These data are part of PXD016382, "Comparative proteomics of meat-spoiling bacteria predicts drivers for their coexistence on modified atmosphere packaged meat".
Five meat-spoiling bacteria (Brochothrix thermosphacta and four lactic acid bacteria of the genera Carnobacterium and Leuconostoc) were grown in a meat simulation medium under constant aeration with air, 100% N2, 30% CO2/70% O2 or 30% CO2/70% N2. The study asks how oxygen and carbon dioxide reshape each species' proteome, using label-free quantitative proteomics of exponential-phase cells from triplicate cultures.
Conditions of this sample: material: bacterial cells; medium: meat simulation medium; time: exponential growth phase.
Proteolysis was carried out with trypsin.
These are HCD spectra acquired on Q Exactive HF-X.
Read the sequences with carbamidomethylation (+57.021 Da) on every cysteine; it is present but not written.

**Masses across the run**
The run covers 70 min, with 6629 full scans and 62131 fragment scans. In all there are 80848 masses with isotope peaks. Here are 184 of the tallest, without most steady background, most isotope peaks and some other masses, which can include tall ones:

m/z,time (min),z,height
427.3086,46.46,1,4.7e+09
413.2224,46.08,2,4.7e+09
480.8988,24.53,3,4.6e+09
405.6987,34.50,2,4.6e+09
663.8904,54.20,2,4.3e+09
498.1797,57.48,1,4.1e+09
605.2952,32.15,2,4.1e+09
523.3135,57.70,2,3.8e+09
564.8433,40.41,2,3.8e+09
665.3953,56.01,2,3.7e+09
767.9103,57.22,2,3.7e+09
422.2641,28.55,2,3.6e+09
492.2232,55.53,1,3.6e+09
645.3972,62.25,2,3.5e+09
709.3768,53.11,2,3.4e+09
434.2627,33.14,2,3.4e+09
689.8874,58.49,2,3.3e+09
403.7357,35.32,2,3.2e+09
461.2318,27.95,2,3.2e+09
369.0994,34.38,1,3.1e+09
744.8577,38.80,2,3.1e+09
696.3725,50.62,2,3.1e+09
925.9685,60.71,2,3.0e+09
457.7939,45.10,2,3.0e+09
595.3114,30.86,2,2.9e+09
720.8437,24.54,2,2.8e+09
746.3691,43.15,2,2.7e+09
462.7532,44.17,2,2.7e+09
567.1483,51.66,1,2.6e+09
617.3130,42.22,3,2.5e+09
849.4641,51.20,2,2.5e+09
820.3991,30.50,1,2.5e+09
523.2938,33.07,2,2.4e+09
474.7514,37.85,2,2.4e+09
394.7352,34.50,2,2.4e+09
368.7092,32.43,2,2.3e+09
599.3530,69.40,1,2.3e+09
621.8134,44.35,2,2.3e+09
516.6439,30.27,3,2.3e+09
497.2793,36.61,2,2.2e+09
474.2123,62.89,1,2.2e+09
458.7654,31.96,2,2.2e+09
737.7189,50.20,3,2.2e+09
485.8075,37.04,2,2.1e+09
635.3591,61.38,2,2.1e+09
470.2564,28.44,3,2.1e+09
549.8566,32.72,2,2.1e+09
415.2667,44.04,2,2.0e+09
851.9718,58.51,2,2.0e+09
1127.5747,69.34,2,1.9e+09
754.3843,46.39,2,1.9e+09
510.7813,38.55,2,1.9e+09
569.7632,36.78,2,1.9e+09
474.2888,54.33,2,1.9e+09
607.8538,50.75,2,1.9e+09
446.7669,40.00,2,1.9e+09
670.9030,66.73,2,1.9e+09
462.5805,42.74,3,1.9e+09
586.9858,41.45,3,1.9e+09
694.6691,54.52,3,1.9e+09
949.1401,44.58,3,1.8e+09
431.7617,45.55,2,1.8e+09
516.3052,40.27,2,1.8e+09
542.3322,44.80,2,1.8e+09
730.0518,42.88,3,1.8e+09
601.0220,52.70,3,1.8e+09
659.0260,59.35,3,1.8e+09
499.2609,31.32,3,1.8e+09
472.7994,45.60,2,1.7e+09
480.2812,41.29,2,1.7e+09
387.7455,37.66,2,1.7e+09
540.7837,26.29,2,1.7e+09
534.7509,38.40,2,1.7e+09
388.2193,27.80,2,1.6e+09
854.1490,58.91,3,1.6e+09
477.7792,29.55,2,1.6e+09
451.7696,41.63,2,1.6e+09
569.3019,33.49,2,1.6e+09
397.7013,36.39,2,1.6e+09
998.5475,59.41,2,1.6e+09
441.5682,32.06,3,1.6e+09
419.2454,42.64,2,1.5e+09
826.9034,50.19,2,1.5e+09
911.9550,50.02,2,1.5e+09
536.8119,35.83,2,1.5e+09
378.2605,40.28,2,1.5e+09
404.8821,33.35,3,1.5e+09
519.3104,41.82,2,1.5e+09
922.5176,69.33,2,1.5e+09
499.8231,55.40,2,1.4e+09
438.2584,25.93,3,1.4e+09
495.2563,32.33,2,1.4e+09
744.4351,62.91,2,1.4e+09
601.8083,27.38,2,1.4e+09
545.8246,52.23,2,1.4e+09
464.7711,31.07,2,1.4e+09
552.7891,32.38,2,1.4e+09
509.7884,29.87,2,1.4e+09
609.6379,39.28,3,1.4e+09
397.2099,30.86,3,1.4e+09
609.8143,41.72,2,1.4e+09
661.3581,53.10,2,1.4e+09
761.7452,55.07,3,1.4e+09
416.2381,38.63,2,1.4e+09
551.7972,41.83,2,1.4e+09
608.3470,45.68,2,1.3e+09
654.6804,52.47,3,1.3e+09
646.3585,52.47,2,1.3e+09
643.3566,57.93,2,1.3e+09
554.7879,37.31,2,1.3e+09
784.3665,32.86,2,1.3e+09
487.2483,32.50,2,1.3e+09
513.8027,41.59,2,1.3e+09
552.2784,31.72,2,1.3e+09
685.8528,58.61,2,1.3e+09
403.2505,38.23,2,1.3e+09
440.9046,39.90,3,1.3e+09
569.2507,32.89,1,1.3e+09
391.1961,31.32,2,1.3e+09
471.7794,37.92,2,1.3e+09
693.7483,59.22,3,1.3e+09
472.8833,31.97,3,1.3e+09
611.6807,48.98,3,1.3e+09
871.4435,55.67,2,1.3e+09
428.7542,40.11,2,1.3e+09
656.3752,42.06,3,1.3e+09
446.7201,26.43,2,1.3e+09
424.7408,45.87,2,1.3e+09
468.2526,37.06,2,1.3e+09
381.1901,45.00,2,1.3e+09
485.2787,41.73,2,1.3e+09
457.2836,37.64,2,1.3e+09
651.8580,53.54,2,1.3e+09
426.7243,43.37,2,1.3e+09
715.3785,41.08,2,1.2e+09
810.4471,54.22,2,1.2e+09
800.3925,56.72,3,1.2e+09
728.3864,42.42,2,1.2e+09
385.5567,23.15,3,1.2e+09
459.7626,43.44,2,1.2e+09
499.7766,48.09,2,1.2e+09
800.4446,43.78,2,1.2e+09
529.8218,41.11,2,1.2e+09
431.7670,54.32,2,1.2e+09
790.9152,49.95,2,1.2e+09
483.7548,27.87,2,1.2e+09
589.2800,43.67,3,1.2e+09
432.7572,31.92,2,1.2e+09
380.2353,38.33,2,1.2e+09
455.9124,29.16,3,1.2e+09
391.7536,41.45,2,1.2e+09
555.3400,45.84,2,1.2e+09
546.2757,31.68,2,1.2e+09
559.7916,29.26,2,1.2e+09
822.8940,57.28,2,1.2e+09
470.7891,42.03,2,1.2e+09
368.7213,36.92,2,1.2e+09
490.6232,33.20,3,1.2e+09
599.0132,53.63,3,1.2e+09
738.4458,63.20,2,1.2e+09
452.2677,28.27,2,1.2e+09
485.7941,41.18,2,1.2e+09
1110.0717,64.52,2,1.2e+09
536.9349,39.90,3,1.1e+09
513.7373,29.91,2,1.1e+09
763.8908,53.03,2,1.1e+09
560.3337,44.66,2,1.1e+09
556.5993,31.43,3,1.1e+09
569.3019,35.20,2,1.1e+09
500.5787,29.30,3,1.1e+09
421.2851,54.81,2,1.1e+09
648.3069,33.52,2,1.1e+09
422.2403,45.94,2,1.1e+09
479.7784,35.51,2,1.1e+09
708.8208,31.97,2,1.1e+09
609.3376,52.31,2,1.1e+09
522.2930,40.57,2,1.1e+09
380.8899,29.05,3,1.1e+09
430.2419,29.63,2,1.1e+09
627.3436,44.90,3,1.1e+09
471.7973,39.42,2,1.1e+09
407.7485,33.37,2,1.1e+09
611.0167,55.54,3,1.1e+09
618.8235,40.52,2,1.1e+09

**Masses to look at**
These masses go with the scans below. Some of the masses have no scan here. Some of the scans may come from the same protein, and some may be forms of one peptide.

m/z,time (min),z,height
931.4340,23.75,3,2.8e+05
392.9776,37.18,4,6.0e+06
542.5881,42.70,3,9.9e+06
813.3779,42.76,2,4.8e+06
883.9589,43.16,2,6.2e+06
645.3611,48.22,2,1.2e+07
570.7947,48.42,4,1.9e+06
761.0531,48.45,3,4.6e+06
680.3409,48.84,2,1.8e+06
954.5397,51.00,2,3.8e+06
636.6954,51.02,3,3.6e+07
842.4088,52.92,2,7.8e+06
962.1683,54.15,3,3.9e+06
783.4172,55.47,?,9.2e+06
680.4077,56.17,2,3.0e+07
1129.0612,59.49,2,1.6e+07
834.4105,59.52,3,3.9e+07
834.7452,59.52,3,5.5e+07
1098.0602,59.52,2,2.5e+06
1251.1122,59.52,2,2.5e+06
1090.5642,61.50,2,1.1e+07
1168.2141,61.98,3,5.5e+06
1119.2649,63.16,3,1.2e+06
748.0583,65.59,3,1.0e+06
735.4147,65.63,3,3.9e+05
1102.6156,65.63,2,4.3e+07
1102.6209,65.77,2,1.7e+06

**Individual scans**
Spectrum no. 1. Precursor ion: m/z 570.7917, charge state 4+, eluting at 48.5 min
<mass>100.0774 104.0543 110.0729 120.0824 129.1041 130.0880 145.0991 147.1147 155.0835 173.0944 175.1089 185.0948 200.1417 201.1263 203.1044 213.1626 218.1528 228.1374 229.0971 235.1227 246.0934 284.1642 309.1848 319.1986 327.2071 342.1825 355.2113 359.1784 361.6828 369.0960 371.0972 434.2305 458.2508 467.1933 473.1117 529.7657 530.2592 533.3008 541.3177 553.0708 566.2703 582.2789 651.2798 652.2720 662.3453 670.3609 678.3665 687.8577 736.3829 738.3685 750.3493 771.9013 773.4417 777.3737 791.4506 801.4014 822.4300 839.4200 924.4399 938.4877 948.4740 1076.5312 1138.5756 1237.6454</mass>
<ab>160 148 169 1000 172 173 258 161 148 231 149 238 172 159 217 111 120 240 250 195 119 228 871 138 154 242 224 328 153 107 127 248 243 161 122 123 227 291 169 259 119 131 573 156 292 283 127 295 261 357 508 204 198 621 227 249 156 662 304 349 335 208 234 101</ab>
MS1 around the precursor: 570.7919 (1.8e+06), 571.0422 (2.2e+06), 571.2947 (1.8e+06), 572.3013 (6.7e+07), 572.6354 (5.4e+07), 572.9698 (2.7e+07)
Interpreted peaks:
mz,ion
147.1147,y1 +K
218.1528,y2 +A
355.2113,y3 +H
541.3177,y5 +SV
670.3609,y6 +E
801.4014,y7 +M
948.4740,y8 +F
1076.5312,y9 +Q
185.0948,b2 +SP
651.2798,b6
750.3493,b7 +V
129.1041,y1-H2O
130.0880,y1-NH3
200.1417,y2-H2O
201.1263,y2-NH3
529.7657,y9-H2O++
530.2592,y9-NH3++
327.2071,internal VLN
342.1825,internal LNN
467.1933,internal HEEA
104.0543,imm. M
110.0729,imm. H
120.0824,imm. F
Sequences that fit:
* SPHEEAVLNNIQFMESVHAK - near certain, 99%

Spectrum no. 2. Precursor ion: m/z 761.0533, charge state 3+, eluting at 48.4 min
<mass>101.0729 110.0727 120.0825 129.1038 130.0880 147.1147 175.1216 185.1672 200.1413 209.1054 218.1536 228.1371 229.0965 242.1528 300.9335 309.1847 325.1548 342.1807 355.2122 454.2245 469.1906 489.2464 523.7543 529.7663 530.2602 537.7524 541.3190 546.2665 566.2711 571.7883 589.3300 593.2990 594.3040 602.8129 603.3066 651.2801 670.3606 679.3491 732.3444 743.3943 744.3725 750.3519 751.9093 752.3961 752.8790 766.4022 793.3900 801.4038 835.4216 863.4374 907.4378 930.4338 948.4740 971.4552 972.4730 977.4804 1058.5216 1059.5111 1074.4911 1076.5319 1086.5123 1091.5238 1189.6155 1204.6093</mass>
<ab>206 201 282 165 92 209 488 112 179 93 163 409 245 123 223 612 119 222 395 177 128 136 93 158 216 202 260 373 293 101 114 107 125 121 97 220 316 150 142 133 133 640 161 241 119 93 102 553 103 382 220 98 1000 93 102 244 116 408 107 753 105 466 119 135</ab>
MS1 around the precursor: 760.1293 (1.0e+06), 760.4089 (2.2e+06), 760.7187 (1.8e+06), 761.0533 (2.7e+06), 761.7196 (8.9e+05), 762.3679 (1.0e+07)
Interpreted peaks:
mz,ion
147.1147,y1 +K
218.1536,y2 +A
355.2122,y3 +H
541.3190,y5 +SV
670.3606,y6 +E
801.4038,y7 +M
948.4740,y8 +F
1076.5319,y9 +Q
1189.6155,y10 +I
651.2801,b6
750.3519,b7 +V
863.4374,b8 +L
977.4804,b9 +N
489.2464,b9++
1091.5238,b10 +N
546.2665,b10++
1204.6093,b11 +I
602.8129,b11++
129.1038,y1-H2O
130.0880,y1-NH3
200.1413,y2-H2O
1058.5216,y9-H2O
1059.5111,y9-NH3
529.7663,y9-H2O++
530.2602,y9-NH3++
732.3444,b7-H2O
1074.4911,b10-NH3
537.7524,b10-NH3++
209.1054,internal HA
228.1371,internal LN
229.0965,internal NN
242.1528,internal IQ
342.1807,internal LNN
101.0729,imm. Q
110.0727,imm. H
120.0825,imm. F
Sequences that fit:
* SPHEEAVLNNIQFMESVHAK picked at isotope +1 - near certain, 99%

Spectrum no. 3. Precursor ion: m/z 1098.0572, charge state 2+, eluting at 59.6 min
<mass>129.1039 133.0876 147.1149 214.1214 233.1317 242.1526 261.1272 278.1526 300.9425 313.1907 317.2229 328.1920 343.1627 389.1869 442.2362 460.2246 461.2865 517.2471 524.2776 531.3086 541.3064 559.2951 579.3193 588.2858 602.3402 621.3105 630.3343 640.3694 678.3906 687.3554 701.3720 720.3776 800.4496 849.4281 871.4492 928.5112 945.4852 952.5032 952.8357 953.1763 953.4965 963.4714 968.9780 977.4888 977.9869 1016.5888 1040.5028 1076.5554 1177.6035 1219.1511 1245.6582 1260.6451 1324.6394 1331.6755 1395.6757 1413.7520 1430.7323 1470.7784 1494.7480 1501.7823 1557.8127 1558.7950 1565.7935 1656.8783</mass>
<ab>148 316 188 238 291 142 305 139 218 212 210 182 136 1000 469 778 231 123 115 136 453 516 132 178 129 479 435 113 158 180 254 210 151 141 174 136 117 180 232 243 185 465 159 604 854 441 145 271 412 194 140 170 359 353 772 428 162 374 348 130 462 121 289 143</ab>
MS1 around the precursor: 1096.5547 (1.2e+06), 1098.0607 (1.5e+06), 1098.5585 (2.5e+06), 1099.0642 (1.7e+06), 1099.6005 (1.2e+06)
Interpreted peaks:
mz,ion
147.1149,y1 +K
317.2229,y3 +GL
621.3105,y6 +CGS
720.3776,y7 +V
849.4281,y8 +E
963.4714,y9 +N
1076.5554,y10 +I
1177.6035,y11 +T
1324.6394,y12 +M[Oxidation]
1395.6757,y13 +A
1494.7480,y14 +V
1565.7935,y15 +A
977.4888,y18++ +PYQ
242.1526,b3 +AGI
630.3343,b6 +PYQ
701.3720,b7 +A
129.1039,y1-H2O
1260.6451,y12-CH4SO
1331.6755,y13-CH4SO
1501.7823,y15-CH4SO
945.4852,y18-CH4SO++
968.9780,y18-NH3++
602.3402,a6
389.1869,internal PYQ
460.2246,internal PYQA
559.2951,internal PYQAV
977.9869,y18++ isotope
Sequences that fit:
* AGIPYQAVAM[Oxidation]TINEVCGSGLK - near certain, 99%

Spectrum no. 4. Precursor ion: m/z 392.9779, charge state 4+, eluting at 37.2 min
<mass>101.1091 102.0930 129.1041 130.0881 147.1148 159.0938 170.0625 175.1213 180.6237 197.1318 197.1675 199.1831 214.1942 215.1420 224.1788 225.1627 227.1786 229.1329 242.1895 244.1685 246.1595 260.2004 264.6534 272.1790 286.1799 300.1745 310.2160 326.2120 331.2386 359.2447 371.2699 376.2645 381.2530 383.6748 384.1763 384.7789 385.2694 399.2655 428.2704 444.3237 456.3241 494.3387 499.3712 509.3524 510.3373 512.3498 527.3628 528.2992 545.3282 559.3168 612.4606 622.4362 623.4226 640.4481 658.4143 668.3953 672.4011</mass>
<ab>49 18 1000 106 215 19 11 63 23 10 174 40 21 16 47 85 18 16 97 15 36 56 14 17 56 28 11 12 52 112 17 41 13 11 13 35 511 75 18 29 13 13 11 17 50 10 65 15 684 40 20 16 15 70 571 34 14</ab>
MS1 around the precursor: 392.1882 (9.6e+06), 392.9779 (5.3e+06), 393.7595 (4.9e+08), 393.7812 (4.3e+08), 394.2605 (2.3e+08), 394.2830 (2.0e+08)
Interpreted peaks: no assignments
Sequences that fit: no peptide assigned

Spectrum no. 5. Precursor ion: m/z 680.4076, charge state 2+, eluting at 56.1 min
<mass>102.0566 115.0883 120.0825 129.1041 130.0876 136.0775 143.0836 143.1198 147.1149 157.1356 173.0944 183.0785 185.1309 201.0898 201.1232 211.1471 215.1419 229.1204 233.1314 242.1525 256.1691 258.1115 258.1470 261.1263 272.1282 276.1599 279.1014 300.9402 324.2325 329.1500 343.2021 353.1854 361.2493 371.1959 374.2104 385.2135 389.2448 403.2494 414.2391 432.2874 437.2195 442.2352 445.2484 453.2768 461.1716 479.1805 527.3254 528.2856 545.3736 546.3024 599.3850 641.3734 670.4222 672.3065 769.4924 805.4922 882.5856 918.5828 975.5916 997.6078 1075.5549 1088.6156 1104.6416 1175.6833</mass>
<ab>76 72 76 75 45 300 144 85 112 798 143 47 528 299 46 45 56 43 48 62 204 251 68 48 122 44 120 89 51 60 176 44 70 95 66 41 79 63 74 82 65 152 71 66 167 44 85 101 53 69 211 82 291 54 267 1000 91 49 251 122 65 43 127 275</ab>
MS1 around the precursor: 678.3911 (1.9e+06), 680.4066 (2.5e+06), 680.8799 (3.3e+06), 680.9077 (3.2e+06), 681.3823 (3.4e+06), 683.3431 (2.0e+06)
Interpreted peaks:
mz,ion
147.1149,y1 +K
361.2493,y3 +TI
432.2874,y4 +A
545.3736,y5 +L
805.4922,y7 +PY
403.2494,y7++
918.5828,y8 +I
975.5916,y9 +G
1104.6416,y10 +E
1175.6833,y11 +A
185.1309,b2 +AI
256.1691,b3 +A
385.2135,b4 +E
442.2352,b5 +G
129.1041,y1-H2O
130.0876,y1-NH3
157.1356,a2
414.2391,a5
173.0944,internal AT
183.0785,internal AE-H2O
201.0898,internal AE
211.1471,internal IP
215.1419,internal TI
233.1314,internal PY-CO
258.1115,internal AEG
261.1263,internal PY
371.1959,internal IAEG
374.2104,internal IPY
445.2484,internal PYLA
546.3024,internal PYLAT
102.0566,imm. E
136.0775,imm. Y
Sequences that fit:
* AIAEGIPYLATIK - near certain, 99%

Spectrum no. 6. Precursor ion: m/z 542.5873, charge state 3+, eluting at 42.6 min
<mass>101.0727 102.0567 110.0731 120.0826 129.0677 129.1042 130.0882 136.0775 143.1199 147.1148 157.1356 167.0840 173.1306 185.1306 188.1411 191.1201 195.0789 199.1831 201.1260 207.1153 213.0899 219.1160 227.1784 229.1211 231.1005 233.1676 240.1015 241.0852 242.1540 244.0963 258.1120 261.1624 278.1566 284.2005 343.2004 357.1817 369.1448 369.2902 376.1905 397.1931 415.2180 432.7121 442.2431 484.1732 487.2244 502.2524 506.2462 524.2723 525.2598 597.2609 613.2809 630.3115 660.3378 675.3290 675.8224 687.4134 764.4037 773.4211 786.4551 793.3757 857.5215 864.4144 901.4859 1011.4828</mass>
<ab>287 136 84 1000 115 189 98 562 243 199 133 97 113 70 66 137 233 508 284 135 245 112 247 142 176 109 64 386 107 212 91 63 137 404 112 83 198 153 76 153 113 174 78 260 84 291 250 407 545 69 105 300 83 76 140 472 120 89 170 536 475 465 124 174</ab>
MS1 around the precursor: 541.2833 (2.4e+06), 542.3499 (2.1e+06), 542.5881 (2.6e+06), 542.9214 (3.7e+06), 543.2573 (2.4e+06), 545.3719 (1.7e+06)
Interpreted peaks:
mz,ion
147.1148,y1 +K
278.1566,y2 +M
415.2180,y3 +H
502.2524,y4 +S
630.3115,y5 +Q
793.3757,y6 +Y
397.1931,y6++
864.4144,y7 +A
432.7121,y7++
1011.4828,y8 +F
506.2462,y8++
129.1042,y1-H2O
130.0882,y1-NH3
613.2809,y5-NH3
675.3290,y11-H2O++
675.8224,y11-NH3++
241.0852,b2-H2O
369.1448,b3-H2O
484.1732,b4-H2O
597.2609,b5-H2O
102.0567,a1
231.1005,a2
191.1201,internal FA-CO
201.1260,internal DL-CO
219.1160,internal FA
229.1211,internal DL
233.1676,internal LF-CO
240.1015,internal EQ-H2O
244.0963,internal QD
258.1120,internal EQ
261.1624,internal LF
357.1817,internal QDL
376.1905,internal DLF
101.0727,imm. Q
110.0731,imm. H
120.0826,imm. F
136.0775,imm. Y
Sequences that fit:
* EEQDLFAYQSHMK - near certain, 98%

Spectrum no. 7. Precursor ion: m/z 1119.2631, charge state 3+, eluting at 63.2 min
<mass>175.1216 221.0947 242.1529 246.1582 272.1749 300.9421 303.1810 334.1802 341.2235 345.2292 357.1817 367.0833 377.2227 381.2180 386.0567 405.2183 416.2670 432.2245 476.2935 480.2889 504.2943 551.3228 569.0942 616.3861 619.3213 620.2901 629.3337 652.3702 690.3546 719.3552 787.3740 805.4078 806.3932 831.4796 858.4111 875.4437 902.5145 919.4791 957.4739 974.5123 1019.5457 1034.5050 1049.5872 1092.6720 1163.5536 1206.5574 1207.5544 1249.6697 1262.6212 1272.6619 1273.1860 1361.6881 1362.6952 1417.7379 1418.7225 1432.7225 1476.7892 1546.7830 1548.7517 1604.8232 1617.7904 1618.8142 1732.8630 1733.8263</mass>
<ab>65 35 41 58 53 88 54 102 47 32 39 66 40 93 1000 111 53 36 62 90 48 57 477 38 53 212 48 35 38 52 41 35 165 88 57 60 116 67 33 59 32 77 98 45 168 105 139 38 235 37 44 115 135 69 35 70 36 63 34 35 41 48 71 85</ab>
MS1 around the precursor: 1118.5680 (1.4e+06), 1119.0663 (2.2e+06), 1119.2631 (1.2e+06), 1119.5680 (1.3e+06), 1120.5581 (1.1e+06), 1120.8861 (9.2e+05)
Interpreted peaks:
mz,ion
175.1216,y1 +R
246.1582,y2 +A
345.2292,y3 +V
416.2670,y4 +A
616.3861,y6 +SI
831.4796,y8 +SQ
902.5145,y9 +A
1049.5872,y10 +F
1249.6697,y12 +EA
1476.7892,y14 +LN
805.4078,b7
1019.5457,b9 +TI
1262.6212,b11 +DQ
1361.6881,b24-NH3++
1546.7830,b28-NH3++
242.1529,internal AVA
357.1817,internal IDQ
Sequences that fit:
* VLEKGDYTIDQIDLFQLNEAFASQSIAVAR picked at isotope +1 - very likely, 85%

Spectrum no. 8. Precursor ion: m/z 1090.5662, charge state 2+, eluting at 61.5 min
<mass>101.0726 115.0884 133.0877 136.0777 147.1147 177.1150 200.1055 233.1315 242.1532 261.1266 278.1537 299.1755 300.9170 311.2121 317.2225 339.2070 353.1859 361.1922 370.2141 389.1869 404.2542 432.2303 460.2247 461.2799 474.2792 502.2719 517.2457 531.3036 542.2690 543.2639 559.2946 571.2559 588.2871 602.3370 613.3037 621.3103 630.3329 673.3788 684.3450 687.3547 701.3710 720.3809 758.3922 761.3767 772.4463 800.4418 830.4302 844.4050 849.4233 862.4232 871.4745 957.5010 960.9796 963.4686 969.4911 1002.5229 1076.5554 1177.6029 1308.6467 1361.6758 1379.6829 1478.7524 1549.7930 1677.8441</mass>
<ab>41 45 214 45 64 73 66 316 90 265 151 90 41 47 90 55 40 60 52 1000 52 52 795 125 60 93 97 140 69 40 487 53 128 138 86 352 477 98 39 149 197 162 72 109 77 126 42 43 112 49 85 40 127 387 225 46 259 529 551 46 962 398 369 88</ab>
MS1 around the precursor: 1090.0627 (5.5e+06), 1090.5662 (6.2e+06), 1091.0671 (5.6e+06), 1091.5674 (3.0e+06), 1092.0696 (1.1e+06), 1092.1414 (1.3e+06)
Interpreted peaks:
mz,ion
147.1147,y1 +K
317.2225,y3 +GL
404.2542,y4 +S
461.2799,y5 +G
621.3103,y6 +C
720.3809,y7 +V
849.4233,y8 +E
963.4686,y9 +N
1076.5554,y10 +I
1177.6029,y11 +T
1308.6467,y12 +M
1379.6829,y13 +A
1478.7524,y14 +V
1549.7930,y15 +A
1677.8441,y16 +Q
969.4911,y18++ +PY
242.1532,b3 +AGI
339.2070,b4 +P
502.2719,b5 +Y
630.3329,b6 +Q
701.3710,b7 +A
800.4418,b8 +V
871.4745,b9 +A
1002.5229,b10 +M
1361.6758,y13-H2O
830.4302,y16-H2O++
960.9796,y18-NH3++
613.3037,b6-NH3
684.3450,b7-NH3
101.0726,a2
311.2121,a4
474.2792,a5
602.3370,a6
673.3788,a7
772.4463,a8
200.1055,internal QA
233.1315,internal PY-CO
261.1266,internal PY
299.1755,internal QAV
370.2141,internal QAVA
389.1869,internal PYQ
460.2247,internal PYQA
559.2946,internal PYQAV
136.0777,imm. Y
Sequences that fit:
* AGIPYQAVAMTINEVCGSGLK picked at isotope +1 - near certain, 99%

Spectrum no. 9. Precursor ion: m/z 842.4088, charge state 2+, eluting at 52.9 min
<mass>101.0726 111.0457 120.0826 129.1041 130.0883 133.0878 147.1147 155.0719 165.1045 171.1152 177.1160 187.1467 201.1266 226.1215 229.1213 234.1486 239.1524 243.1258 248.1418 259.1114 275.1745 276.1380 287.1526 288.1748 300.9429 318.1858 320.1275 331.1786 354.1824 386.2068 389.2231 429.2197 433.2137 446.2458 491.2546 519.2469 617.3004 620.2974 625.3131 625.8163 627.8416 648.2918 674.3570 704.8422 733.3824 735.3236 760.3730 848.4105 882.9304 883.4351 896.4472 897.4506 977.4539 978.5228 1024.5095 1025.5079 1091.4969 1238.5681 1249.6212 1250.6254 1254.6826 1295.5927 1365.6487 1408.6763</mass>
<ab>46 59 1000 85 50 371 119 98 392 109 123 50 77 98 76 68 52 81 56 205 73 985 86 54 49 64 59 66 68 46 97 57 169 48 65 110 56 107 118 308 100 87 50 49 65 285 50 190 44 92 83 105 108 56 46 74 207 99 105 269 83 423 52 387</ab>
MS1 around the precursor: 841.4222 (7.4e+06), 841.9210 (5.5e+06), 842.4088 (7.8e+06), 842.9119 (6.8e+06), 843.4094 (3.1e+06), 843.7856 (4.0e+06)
Interpreted peaks:
mz,ion
147.1147,y1 +K
275.1745,y2 +Q
519.2469,y4 +DE
648.2918,y5 +E
735.3236,y6 +S
848.4105,y7 +L
977.4539,y8 +E
1091.4969,y9 +N
1238.5681,y10 +F
1295.5927,y11 +G
1408.6763,y12 +L
704.8422,y12++
276.1380,b2 +FQ
389.2231,b3 +L
446.2458,b4 +G
129.1041,y1-H2O
130.0883,y1-NH3
386.2068,y3-H2O
259.1114,b2-NH3
429.2197,b4-NH3
248.1418,a2
201.1266,internal LS
101.0726,imm. Q
120.0826,imm. F
Sequences that fit:
* FQLGFNELSEDEQK - near certain, 99%
Another precursor seems to contribute: IGFDPQQYIEEQSK, 2+, precursor 841.42. Ions: b2 171.1152, y2 234.1486, b3 318.1858, b4 433.2137, y4 491.2546, y5 620.2974, y6 733.3824, y7 896.4472, y8 1024.5095, y10 1249.6212

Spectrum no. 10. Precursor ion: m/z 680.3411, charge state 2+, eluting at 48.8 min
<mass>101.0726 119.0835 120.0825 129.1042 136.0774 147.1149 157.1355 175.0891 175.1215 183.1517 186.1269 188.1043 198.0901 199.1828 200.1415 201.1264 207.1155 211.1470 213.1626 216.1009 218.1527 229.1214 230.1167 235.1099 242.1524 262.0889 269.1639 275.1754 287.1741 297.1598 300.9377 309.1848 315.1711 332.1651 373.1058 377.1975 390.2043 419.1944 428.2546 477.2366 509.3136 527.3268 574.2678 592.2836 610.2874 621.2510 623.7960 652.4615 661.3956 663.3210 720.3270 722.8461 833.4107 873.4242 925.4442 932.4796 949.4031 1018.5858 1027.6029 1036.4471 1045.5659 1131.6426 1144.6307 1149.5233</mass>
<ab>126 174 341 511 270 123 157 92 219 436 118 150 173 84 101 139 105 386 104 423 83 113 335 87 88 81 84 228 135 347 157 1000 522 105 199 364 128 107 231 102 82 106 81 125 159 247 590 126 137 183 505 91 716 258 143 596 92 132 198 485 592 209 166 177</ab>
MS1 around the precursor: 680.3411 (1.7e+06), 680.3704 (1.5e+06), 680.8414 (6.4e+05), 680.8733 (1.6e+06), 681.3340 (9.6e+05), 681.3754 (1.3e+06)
Interpreted peaks:
mz,ion
175.1215,y1 +R
377.1975,y2 +W[Oxidation]
720.3270,y5 +LDD
949.4031,y7 +ND
1036.4471,y8 +S
1149.5233,y9 +I
623.7960,y10++ +P
211.1470,b2 +IP
183.1517,a2
297.1598,internal ISN-H2O
315.1711,internal ISN
Sequences that fit:
* IPISNDLDDW[Oxidation]R - very likely, 90%

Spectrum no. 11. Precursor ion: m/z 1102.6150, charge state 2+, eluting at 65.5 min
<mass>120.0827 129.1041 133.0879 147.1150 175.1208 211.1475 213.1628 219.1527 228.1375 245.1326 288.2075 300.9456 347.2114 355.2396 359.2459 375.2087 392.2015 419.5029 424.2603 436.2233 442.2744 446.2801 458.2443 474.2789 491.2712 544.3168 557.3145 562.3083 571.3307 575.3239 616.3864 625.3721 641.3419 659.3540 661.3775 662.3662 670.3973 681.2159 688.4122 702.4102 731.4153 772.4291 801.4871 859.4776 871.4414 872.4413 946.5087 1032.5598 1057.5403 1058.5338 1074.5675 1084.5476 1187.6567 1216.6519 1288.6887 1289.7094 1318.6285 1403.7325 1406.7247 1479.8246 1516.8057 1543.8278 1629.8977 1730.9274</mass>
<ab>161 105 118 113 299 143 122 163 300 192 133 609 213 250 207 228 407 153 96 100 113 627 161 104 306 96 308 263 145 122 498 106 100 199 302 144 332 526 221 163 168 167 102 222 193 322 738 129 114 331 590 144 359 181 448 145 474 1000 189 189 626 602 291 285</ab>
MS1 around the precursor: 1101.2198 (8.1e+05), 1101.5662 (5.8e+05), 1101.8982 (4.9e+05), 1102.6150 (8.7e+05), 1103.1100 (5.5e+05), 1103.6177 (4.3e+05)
Interpreted peaks:
mz,ion
175.1208,y1 +R
288.2075,y2 +L
359.2459,y3 +A
446.2801,y4 +S
616.3864,y6 +GI
731.4153,y7 +D
859.4776,y8 +Q
946.5087,y9 +S
1074.5675,y10 +Q
1187.6567,y11 +L
1288.6887,y12 +T
1403.7325,y13 +D
1516.8057,y14 +L
1629.8977,y15 +L
1730.9274,y16 +T
474.2789,b5
575.3239,b6 +T
688.4122,b7 +L
801.4871,b8 +L
1057.5403,y10-NH3
557.3145,b6-H2O
670.3973,b7-H2O
219.1527,a2
228.1375,internal GGL
375.2087,internal FGGL
120.0827,imm. F
Sequences that fit:
* VFGGLTLLDTLQSQDGISALR - near certain, 99%

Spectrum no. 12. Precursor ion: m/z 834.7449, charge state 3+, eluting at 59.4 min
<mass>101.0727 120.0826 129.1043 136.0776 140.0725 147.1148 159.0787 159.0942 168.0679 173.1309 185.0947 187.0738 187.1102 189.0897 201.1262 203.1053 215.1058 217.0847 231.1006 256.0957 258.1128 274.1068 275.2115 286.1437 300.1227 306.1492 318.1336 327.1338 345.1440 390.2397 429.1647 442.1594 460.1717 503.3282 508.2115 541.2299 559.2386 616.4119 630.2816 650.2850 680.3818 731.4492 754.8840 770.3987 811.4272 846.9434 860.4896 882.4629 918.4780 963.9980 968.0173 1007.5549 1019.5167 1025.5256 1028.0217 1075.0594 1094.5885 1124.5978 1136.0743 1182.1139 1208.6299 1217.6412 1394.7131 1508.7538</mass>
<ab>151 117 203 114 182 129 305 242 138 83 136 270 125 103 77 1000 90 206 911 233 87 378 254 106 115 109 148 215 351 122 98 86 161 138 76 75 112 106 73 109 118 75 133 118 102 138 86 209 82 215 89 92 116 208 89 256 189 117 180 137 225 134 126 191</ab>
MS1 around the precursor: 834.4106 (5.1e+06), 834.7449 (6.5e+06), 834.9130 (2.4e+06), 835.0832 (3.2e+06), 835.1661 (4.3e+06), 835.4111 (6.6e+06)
Interpreted peaks:
mz,ion
147.1148,y1 +K
275.2115,y2 +K
390.2397,y3 +D
503.3282,y4 +L
616.4119,y5 +I
860.4896,y7 +ED
1007.5549,y8 +F
1094.5885,y9 +S
1208.6299,y10 +N
1394.7131,y11 +W
1508.7538,y12 +N
754.8840,y12++
811.4272,y13++ +I
846.9434,y14++ +A
882.4629,y15++ +A
963.9980,y16++ +Y
1028.0217,y17++ +Q
1136.0743,y19++ +SE
231.1006,b2 +TE
318.1336,b3 +S
129.1043,y1-H2O
187.1102,y3-NH3++
1019.5167,y17-NH3++
300.1227,b3-H2O
429.1647,b4-H2O
203.1053,a2
189.0897,internal ES-CO
217.0847,internal ES
258.1128,internal EQ
306.1492,internal YAA
327.1338,internal SEQ-H2O
345.1440,internal SEQ
508.2115,internal SEQY
101.0727,imm. Q
120.0826,imm. F
136.0776,imm. Y
159.0942,imm. W
Sequences that fit:
* TESEQYAAINWNSFEDILDKK picked at isotope +1 - near certain, 99%

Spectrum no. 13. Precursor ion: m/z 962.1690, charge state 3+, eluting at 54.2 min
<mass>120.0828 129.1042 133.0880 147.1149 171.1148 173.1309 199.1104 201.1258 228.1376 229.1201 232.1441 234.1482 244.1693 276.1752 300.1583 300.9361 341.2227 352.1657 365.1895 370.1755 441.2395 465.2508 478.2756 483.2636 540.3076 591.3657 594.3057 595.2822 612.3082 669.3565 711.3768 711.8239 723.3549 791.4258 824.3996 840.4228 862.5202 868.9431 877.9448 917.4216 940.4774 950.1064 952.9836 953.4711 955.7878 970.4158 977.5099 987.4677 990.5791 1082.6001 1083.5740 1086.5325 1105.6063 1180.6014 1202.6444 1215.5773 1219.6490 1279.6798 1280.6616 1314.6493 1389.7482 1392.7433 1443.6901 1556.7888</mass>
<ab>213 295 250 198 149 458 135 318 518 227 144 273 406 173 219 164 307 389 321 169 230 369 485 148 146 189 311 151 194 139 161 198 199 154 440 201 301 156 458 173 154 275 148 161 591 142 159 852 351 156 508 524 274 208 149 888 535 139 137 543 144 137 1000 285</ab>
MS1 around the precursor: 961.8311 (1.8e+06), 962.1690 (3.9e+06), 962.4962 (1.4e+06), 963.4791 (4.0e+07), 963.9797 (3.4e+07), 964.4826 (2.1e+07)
Interpreted peaks:
mz,ion
147.1149,y1 +K
234.1482,y2 +S
365.1895,y3 +M
478.2756,y4 +L
591.3657,y5 +I
862.5202,y8 +SAL
990.5791,y10 +GA
1105.6063,y11 +D
1219.6490,y12 +N
1389.7482,y14 +GI
201.1258,b2 +TV
977.5099,b9
129.1042,y1-H2O
824.3996,b17-NH3++
173.1309,a2
120.0828,imm. F
Sequences that fit:
* TVFKEN[Deamidated]GTVTAGNSSGINDGASALILMSK picked at isotope +1 - very likely, 85%

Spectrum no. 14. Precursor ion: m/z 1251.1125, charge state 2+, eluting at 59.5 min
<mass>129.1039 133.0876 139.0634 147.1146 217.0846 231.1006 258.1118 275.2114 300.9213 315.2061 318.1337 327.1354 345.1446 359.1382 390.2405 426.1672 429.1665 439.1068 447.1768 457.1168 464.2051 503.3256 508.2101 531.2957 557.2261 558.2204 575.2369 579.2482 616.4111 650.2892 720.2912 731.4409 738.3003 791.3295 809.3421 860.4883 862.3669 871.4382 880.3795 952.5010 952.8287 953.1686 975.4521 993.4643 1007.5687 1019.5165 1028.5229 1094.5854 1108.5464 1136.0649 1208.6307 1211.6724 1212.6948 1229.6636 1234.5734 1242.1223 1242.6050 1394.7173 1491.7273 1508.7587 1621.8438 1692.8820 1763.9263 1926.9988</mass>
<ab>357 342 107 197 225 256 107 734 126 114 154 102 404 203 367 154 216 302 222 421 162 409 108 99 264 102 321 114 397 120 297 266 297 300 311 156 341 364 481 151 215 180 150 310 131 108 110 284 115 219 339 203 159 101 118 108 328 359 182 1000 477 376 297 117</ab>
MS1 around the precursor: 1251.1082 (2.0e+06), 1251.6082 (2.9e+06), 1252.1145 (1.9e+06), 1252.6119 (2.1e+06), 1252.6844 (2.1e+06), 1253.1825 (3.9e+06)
Interpreted peaks:
mz,ion
147.1146,y1 +K
275.2114,y2 +K
390.2405,y3 +D
503.3256,y4 +L
616.4111,y5 +I
731.4409,y6 +D
860.4883,y7 +E
1094.5854,y9 +SF
1208.6307,y10 +N
1394.7173,y11 +W
1508.7587,y12 +N
1621.8438,y13 +I
1692.8820,y14 +A
1763.9263,y15 +A
1926.9988,y16 +Y
1136.0649,y19++ +SEQ
231.1006,b2 +TE
318.1337,b3 +S
447.1768,b4 +E
575.2369,b5 +Q
738.3003,b6 +Y
809.3421,b7 +A
880.3795,b8 +A
993.4643,b9 +I
129.1039,y1-H2O
1491.7273,y12-NH3
1019.5165,y17-NH3++
429.1665,b4-H2O
557.2261,b5-H2O
720.2912,b6-H2O
791.3295,b7-H2O
862.3669,b8-H2O
975.4521,b9-H2O
1242.6050,prec-NH3++
217.0846,internal ES
258.1118,internal EQ
327.1354,internal SEQ-H2O
345.1446,internal SEQ
508.2101,internal SEQY
Sequences that fit:
* TESEQYAAINWNSFEDILDKK - near certain, 99%

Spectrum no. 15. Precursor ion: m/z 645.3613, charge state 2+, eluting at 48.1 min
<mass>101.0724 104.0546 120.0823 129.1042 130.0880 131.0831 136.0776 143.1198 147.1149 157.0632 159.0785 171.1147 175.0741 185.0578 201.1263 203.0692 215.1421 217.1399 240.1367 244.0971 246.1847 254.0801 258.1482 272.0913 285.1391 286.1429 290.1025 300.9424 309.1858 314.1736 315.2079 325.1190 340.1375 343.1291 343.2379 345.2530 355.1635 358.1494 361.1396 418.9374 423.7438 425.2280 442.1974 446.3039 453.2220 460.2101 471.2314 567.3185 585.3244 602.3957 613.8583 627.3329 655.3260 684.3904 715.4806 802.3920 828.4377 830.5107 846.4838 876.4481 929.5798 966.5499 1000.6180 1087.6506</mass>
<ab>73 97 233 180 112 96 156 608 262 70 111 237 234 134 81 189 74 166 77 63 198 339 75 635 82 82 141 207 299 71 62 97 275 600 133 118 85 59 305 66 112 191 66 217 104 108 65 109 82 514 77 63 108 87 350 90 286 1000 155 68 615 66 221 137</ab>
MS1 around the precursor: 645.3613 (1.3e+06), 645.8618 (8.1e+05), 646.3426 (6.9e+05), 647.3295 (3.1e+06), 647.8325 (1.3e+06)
Interpreted peaks:
mz,ion
147.1149,y1 +K
246.1847,y2 +V
345.2530,y3 +V
446.3039,y4 +T
602.3957,y6 +GV
715.4806,y7 +L
830.5107,y8 +D
929.5798,y9 +V
1000.6180,y10 +A
1087.6506,y11 +S
203.0692,b2 +DS
290.1025,b3 +S
361.1396,b4 +A
460.2101,b5 +V
129.1042,y1-H2O
130.0880,y1-NH3
185.0578,b2-H2O
272.0913,b3-H2O
343.1291,b4-H2O
442.1974,b5-H2O
175.0741,a2
131.0831,internal SA-CO
143.1198,internal AV-CO
159.0785,internal SA
171.1147,internal AV
201.1263,internal VT
240.1367,internal SAV-H2O
258.1482,internal SAV
286.1429,internal AVD
Sequences that fit:
* DSSAVDLGVTVVK - near certain, 99%

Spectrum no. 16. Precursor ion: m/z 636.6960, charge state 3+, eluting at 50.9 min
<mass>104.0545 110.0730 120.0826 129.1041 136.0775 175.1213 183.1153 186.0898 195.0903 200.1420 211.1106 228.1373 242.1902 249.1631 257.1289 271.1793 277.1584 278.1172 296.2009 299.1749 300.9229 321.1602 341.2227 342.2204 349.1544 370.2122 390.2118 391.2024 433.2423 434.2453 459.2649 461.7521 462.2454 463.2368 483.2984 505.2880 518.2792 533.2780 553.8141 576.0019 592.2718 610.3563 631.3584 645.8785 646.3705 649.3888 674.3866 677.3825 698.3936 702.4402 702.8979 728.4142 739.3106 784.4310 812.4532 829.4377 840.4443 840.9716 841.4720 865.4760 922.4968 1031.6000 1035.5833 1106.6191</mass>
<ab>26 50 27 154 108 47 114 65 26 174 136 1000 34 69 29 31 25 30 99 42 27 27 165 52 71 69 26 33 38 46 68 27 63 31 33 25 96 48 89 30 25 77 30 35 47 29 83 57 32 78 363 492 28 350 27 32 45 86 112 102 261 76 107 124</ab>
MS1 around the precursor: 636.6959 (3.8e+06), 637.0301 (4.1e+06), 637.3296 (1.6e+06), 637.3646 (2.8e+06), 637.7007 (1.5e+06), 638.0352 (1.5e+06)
Interpreted peaks:
mz,ion
175.1213,y1 +R
390.2118,y4 +SGA
518.2792,y6 +GA
631.3584,y7 +I
728.4142,y8 +P
865.4760,y9 +H
433.2423,y9++
922.4968,y10 +G
461.7521,y10++
1035.5833,y11 +L
1106.6191,y12 +A
553.8141,y12++
610.3563,y13++ +I
645.8785,y14++ +A
674.3866,y15++ +G
702.8979,y16++ +G
784.4310,y17++ +Y
840.9716,y18++ +I
228.1373,b2 +LN
341.2227,b3 +I
211.1106,b2-NH3
200.1420,a2
186.0898,internal GGA
195.0903,internal GH
249.1631,internal IY-CO
277.1584,internal IY
278.1172,internal YGG
299.1749,internal GGAI
349.1544,internal YGGA
391.2024,internal NIY
110.0730,imm. H
136.0775,imm. Y
841.4720,y18++ isotope
Sequences that fit:
* LNIYGGAIALGHPIGASGAR - near certain, 99%

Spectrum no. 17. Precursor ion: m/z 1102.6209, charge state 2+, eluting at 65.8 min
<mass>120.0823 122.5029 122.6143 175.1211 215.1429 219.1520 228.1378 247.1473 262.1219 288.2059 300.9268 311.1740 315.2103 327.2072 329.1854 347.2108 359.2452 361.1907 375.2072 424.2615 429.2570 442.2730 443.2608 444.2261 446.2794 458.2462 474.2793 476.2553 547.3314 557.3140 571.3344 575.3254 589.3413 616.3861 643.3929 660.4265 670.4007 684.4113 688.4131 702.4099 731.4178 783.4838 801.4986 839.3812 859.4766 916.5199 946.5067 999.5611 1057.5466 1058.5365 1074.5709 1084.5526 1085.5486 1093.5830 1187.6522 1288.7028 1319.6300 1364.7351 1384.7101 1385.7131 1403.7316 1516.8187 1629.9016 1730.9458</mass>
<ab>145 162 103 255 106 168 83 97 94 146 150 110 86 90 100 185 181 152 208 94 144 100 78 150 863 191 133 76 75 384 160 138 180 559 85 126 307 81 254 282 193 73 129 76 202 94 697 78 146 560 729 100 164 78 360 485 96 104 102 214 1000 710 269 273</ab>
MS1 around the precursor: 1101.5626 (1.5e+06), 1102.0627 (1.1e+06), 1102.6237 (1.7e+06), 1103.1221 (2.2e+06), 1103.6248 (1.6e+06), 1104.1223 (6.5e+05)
The same precursor as scan 11 and at about the same time. Shared peaks include scan 11's y9, y10, y11, y12, y13, y14, y15 and y16.
Interpreted peaks:
mz,ion
175.1211,y1 +R
288.2059,y2 +L
359.2452,y3 +A
446.2794,y4 +S
616.3861,y6 +GI
731.4178,y7 +D
859.4766,y8 +Q
946.5067,y9 +S
1074.5709,y10 +Q
1187.6522,y11 +L
1288.7028,y12 +T
1403.7316,y13 +D
1516.8187,y14 +L
1629.9016,y15 +L
1730.9458,y16 +T
247.1473,b2 +VF
361.1907,b4 +GG
474.2793,b5 +L
575.3254,b6 +T
688.4131,b7 +L
801.4986,b8 +L
916.5199,b9 +D
1057.5466,y10-NH3
1385.7131,y13-H2O
557.3140,b6-H2O
670.4007,b7-H2O
783.4838,b8-H2O
999.5611,b10-H2O
219.1520,a2
547.3314,a6
215.1429,internal LT
228.1378,internal GGL
262.1219,internal FGG
311.1740,internal LQS-H2O
329.1854,internal LQS
375.2072,internal FGGL
120.0823,imm. F
Sequences that fit:
* VFGGLTLLDTLQSQDGISALR - near certain, 99%

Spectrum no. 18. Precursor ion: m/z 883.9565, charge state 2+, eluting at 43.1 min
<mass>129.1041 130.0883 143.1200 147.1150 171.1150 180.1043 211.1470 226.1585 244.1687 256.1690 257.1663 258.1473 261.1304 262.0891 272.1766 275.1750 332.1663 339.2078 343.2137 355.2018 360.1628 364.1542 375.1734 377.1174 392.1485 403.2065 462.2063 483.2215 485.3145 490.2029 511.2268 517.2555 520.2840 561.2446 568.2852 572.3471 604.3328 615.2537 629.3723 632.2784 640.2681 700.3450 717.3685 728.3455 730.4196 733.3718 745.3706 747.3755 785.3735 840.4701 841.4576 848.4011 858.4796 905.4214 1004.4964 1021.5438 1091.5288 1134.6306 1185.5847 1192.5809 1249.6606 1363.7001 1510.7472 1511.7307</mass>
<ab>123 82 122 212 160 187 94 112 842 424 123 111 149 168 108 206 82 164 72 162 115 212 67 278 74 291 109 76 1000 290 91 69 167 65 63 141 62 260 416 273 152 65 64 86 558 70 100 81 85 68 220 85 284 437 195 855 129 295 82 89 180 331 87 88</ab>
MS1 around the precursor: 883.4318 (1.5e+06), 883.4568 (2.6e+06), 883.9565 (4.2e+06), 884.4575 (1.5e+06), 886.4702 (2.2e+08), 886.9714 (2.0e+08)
Interpreted peaks:
mz,ion
147.1150,y1 +K
275.1750,y2 +Q
485.3145,y4 +PL
572.3471,y5 +S
629.3723,y6 +G
730.4196,y7 +T
858.4796,y8 +Q
1021.5438,y9 +Y
1134.6306,y10 +I
1249.6606,y11 +D
1363.7001,y12 +N
1510.7472,y13 +M[Oxidation]
256.1690,b3 +AAI
403.2065,b4 +M[Oxidation]
517.2555,b5 +N
632.2784,b6 +D
745.3706,b7 +I
129.1041,y1-H2O
130.0883,y1-NH3
257.1663,y2-H2O
258.1473,y2-NH3
840.4701,y8-H2O
841.4576,y8-NH3
339.2078,b4-CH4SO
615.2537,b6-NH3
717.3685,a7
211.1470,internal PL
261.1304,internal IM[Oxidation]
262.0891,internal M[Oxidation]N
332.1663,internal AIM[Oxidation]
355.2018,internal GSPL
375.1734,internal IM[Oxidation]N
377.1174,internal M[Oxidation]ND
490.2029,internal IM[Oxidation]ND
Sequences that fit:
* AAIM[Oxidation]NDIYQTGSPLQK picked at isotope +1 - near certain, 99%

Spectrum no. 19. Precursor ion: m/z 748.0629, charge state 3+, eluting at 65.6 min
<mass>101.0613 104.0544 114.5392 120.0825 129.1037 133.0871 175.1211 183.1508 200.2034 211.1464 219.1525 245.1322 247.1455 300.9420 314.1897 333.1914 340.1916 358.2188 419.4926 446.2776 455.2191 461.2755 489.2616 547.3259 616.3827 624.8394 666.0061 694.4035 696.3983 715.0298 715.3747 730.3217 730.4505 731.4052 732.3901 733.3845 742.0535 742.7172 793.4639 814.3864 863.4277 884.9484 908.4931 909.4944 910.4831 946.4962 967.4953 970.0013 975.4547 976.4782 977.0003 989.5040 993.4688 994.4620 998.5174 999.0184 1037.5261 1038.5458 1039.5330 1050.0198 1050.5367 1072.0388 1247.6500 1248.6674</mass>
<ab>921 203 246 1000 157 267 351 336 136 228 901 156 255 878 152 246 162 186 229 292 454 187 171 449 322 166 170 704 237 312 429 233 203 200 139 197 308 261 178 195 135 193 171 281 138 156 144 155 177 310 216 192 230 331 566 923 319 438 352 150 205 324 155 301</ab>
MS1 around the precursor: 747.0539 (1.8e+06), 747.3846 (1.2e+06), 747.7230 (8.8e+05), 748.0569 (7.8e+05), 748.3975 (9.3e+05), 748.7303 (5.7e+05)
Interpreted peaks:
mz,ion
175.1211,y1 +R
446.2776,y4 +SAL
616.3827,y6 +GI
731.4052,y7 +D
946.4962,y9 +SQ
884.9484,y16++
970.0013,y18++ +GL
998.5174,y19++ +G
666.0061,y19+++
1072.0388,y20++ +F
715.0298,y20+++
247.1455,b2 +VF
989.5040,y19-H2O++
1037.5261,b10-H2O
219.1525,a2
742.0535,prec-H2O+++
120.0825,imm. F
999.0184,y19++ isotope
Sequences that fit:
* VFGGLTLLDTLQSQDGISALR and a calcium ion in place of two protons (+37.947 Da), position not fixed by the fragments - toss-up, 40%

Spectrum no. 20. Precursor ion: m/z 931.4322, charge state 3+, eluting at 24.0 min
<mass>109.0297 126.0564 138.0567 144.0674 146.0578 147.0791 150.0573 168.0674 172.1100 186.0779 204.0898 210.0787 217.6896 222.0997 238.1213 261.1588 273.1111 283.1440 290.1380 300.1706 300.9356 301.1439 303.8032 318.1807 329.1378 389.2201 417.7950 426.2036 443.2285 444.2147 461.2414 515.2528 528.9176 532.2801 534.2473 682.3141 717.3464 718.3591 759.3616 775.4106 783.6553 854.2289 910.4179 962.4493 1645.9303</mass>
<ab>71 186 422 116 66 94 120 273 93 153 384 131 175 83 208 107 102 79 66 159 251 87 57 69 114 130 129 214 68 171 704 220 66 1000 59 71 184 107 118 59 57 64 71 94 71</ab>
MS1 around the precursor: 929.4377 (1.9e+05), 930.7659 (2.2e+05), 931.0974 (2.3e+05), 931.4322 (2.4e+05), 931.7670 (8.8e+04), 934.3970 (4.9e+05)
Interpreted peaks: no assignments
Sequences that fit: no reliable match

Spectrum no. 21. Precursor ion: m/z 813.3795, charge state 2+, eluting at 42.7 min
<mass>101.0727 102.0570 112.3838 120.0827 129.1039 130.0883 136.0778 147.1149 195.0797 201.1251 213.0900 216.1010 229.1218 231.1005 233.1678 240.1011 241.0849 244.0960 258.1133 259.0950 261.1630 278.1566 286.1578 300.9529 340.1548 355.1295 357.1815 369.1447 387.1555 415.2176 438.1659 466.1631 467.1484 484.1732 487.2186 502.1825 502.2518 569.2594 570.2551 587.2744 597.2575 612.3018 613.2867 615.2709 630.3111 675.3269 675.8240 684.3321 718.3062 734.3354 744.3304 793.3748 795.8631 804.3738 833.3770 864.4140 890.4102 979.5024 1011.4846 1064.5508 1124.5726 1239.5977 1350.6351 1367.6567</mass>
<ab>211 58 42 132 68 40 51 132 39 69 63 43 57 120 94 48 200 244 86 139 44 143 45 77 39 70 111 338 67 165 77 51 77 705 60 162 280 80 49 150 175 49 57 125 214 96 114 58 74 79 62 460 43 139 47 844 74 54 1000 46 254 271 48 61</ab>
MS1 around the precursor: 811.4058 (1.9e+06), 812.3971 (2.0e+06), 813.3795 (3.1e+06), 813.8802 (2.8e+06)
The same neutral mass as scan 6, in a different charge state and at about the same time. The peaks in common include that scan's y1, y2, y3, y4, y5, y6, y7 and y8.
Interpreted peaks:
mz,ion
147.1149,y1 +K
278.1566,y2 +M
415.2176,y3 +H
502.2518,y4 +S
630.3111,y5 +Q
793.3748,y6 +Y
864.4140,y7 +A
1011.4846,y8 +F
1124.5726,y9 +L
1239.5977,y10 +D
1367.6567,y11 +Q
684.3321,y11++
259.0950,b2 +EE
387.1555,b3 +Q
502.1825,b4 +D
615.2709,b5 +L
833.3770,b7 +FA
129.1039,y1-H2O
130.0883,y1-NH3
612.3018,y5-H2O
613.2867,y5-NH3
1350.6351,y11-NH3
675.3269,y11-H2O++
675.8240,y11-NH3++
241.0849,b2-H2O
369.1447,b3-H2O
484.1732,b4-H2O
597.2575,b5-H2O
744.3304,b6-H2O
102.0570,a1
231.1005,a2
587.2744,a5
804.3738,prec-H2O++
201.1251,internal DL-CO
216.1010,internal QS
229.1218,internal DL
233.1678,internal LF-CO
240.1011,internal EQ-H2O
244.0960,internal QD
258.1133,internal EQ
261.1630,internal LF
357.1815,internal QDL
101.0727,imm. Q
120.0827,imm. F
136.0778,imm. Y
Sequences that fit:
* EEQDLFAYQSHMK - near certain, 99%

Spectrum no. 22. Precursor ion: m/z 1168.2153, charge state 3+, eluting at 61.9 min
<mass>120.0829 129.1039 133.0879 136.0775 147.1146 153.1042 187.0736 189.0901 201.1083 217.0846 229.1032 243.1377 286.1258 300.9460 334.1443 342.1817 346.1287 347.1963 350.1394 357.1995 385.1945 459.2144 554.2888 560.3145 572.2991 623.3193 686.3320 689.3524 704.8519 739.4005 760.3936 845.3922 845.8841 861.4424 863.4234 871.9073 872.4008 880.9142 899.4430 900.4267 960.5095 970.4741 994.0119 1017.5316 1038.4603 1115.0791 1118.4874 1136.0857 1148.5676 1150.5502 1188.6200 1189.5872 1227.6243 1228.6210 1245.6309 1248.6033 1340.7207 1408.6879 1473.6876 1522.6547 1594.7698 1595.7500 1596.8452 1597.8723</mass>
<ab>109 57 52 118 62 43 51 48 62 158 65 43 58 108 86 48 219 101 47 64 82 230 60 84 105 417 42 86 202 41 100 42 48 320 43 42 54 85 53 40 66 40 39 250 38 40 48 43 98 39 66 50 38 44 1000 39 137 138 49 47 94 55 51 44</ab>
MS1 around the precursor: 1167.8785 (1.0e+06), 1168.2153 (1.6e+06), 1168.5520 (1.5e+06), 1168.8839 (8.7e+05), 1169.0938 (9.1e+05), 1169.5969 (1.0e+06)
Interpreted peaks:
mz,ion
147.1146,y1 +K
347.1963,y3 +AE
560.3145,y5 +NV
689.3524,y6 +E
760.3936,y7 +A
861.4424,y8 +T
960.5095,y9 +V
1017.5316,y10 +G
1148.5676,y11 +M
1245.6309,y12 +P
623.3193,y12++
1408.6879,y13 +Y
704.8519,y13++
1594.7698,y15 +GE
217.0846,b2 +SE
346.1287,b3 +E
459.2144,b4 +L
572.2991,b5 +I
1473.6876,b13
845.3922,b15++ +TD
129.1039,y1-H2O
1227.6243,y12-H2O
554.2888,b5-H2O
871.9073,b16-H2O++
1038.4603,b19-H2O++
189.0901,a2
187.0736,internal DA
201.1083,internal PM-CO
229.1032,internal PM
243.1377,internal EL
286.1258,internal PMG
334.1443,internal DAF
350.1394,internal GEY
385.1945,internal PMGV
120.0829,imm. F
136.0775,imm. Y
1228.6210,y12-H2O isotope
Sequences that fit:
* SEELINSMFHDGLTDAFGEYPMGVTAENVAEK picked at isotope +1 - near certain, 99%

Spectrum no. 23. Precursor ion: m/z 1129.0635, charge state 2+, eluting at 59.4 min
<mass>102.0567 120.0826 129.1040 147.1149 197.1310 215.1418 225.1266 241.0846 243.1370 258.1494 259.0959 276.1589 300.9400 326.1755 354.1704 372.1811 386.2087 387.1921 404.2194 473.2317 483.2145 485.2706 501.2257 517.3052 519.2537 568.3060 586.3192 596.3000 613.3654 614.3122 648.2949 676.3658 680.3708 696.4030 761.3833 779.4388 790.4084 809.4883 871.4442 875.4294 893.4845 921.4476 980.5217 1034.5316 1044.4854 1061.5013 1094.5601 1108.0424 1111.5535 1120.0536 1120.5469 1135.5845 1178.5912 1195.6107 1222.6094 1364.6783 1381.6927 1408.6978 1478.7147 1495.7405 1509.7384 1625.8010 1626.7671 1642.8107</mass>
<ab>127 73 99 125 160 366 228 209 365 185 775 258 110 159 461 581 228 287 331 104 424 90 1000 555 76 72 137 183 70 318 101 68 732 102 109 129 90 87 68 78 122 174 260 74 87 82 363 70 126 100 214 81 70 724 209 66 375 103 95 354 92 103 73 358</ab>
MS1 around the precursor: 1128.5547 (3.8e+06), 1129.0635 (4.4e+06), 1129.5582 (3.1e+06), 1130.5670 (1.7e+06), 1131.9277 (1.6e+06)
Interpreted peaks:
mz,ion
147.1149,y1 +K
276.1589,y2 +E
404.2194,y3 +Q
517.3052,y4 +L
680.3708,y5 +Y
779.4388,y6 +V
893.4845,y7 +N
980.5217,y8 +S
1094.5601,y9 +N
1195.6107,y10 +T
1381.6927,y11 +W
1495.7405,y12 +N
1642.8107,y13 +F
243.1370,b2 +EI
372.1811,b3 +E
501.2257,b4 +E
614.3122,b5 +I
761.3833,b6 +F
875.4294,b7 +N
1061.5013,b8 +W
129.1040,y1-H2O
258.1494,y2-H2O
386.2087,y3-H2O
387.1921,y3-NH3
1178.5912,y10-NH3
1364.6783,y11-NH3
1478.7147,y12-NH3
225.1266,b2-H2O
354.1704,b3-H2O
483.2145,b4-H2O
596.3000,b5-H2O
1044.4854,b8-NH3
102.0567,a1
215.1418,a2
473.2317,a4
586.3192,a5
1120.0536,prec-NH3++
241.0846,internal EE-H2O
259.0959,internal EE
485.2706,internal IEEI
519.2537,internal EEIF
120.0826,imm. F
1120.5469,prec-NH3++ isotope
Sequences that fit:
* EIEEIFNWTNSNVYLQEK picked at isotope +1 - near certain, 99%

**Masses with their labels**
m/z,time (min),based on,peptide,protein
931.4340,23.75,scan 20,unassigned,-
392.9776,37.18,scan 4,unassigned,-
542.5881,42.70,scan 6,EEQDLFAYQSHMK,acetyl-CoA C-acetyltransferase (A0AAW9K0D9)
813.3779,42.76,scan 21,EEQDLFAYQSHMK,acetyl-CoA C-acetyltransferase (A0AAW9K0D9)
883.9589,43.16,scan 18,AAIM[Oxidation]NDIYQTGSPLQK picked at isotope +1,nrdF
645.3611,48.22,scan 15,DSSAVDLGVTVVK,acetyl-CoA C-acetyltransferase (A0AAW9K0D9)
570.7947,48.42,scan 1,SPHEEAVLNNIQFMESVHAK,nrdF
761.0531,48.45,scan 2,SPHEEAVLNNIQFMESVHAK picked at isotope +1,nrdF
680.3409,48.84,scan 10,IPISNDLDDW[Oxidation]R,nrdF
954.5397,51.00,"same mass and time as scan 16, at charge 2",LNIYGGAIALGHPIGASGAR,acetyl-CoA C-acetyltransferase (A0AAW9K0D9)
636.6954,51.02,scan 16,LNIYGGAIALGHPIGASGAR,acetyl-CoA C-acetyltransferase (A0AAW9K0D9)
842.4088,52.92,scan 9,FQLGFNELSEDEQK,nrdF
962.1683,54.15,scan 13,TVFKEN[Deamidated]GTVTAGNSSGINDGASALILMSK picked at isotope +1,acetyl-CoA C-acetyltransferase (A0AAW9K0D9)
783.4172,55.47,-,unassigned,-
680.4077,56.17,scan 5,AIAEGIPYLATIK,acetyl-CoA C-acetyltransferase (A0AAW9K0D9)
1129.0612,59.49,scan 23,EIEEIFNWTNSNVYLQEK picked at isotope +1,nrdF
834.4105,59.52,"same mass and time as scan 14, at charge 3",TESEQYAAINWNSFEDILDKK,nrdF
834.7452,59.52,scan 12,TESEQYAAINWNSFEDILDKK picked at isotope +1,nrdF
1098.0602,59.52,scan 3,AGIPYQAVAM[Oxidation]TINEVCGSGLK,acetyl-CoA C-acetyltransferase (A0AAW9K0D9)
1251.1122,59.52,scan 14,TESEQYAAINWNSFEDILDKK,nrdF
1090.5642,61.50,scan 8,AGIPYQAVAMTINEVCGSGLK picked at isotope +1,acetyl-CoA C-acetyltransferase (A0AAW9K0D9)
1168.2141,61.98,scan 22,SEELINSMFHDGLTDAFGEYPMGVTAENVAEK picked at isotope +1,acetyl-CoA C-acetyltransferase (A0AAW9K0D9)
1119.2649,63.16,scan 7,VLEKGDYTIDQIDLFQLNEAFASQSIAVAR picked at isotope +1,acetyl-CoA C-acetyltransferase (A0AAW9K0D9)
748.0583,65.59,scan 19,"VFGGLTLLDTLQSQDGISALR and a calcium ion in place of two protons (+37.947 Da), position not fixed by the fragments (only a guess)","nrdF, if the peptide is right"
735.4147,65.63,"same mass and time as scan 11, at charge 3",VFGGLTLLDTLQSQDGISALR,nrdF
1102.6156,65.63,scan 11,VFGGLTLLDTLQSQDGISALR,nrdF
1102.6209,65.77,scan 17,VFGGLTLLDTLQSQDGISALR,nrdF

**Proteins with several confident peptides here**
- Scans 1, 2, 9, 10, 11, 12, 14, 17, 18 and 23: 7 peptides of Ribonucleoside-diphosphate reductase subunit beta (nrdF, A0AAW9JUY4). These scans cover residues 2-22, 37-47, 60-80, 85-104, 118-151 and 204-217 of its 320 residues. Scan 19 may belong here too.
- Scans 3, 5, 6, 7, 8, 13, 15, 16, 21 and 22: 8 peptides of acetyl-CoA C-acetyltransferase (RAK27_11095, A0AAW9K0D9). These scans cover residues 23-35, 73-93, 136-167, 173-185, 230-258, 261-273, 296-325 and 334-353 of its 389 residues.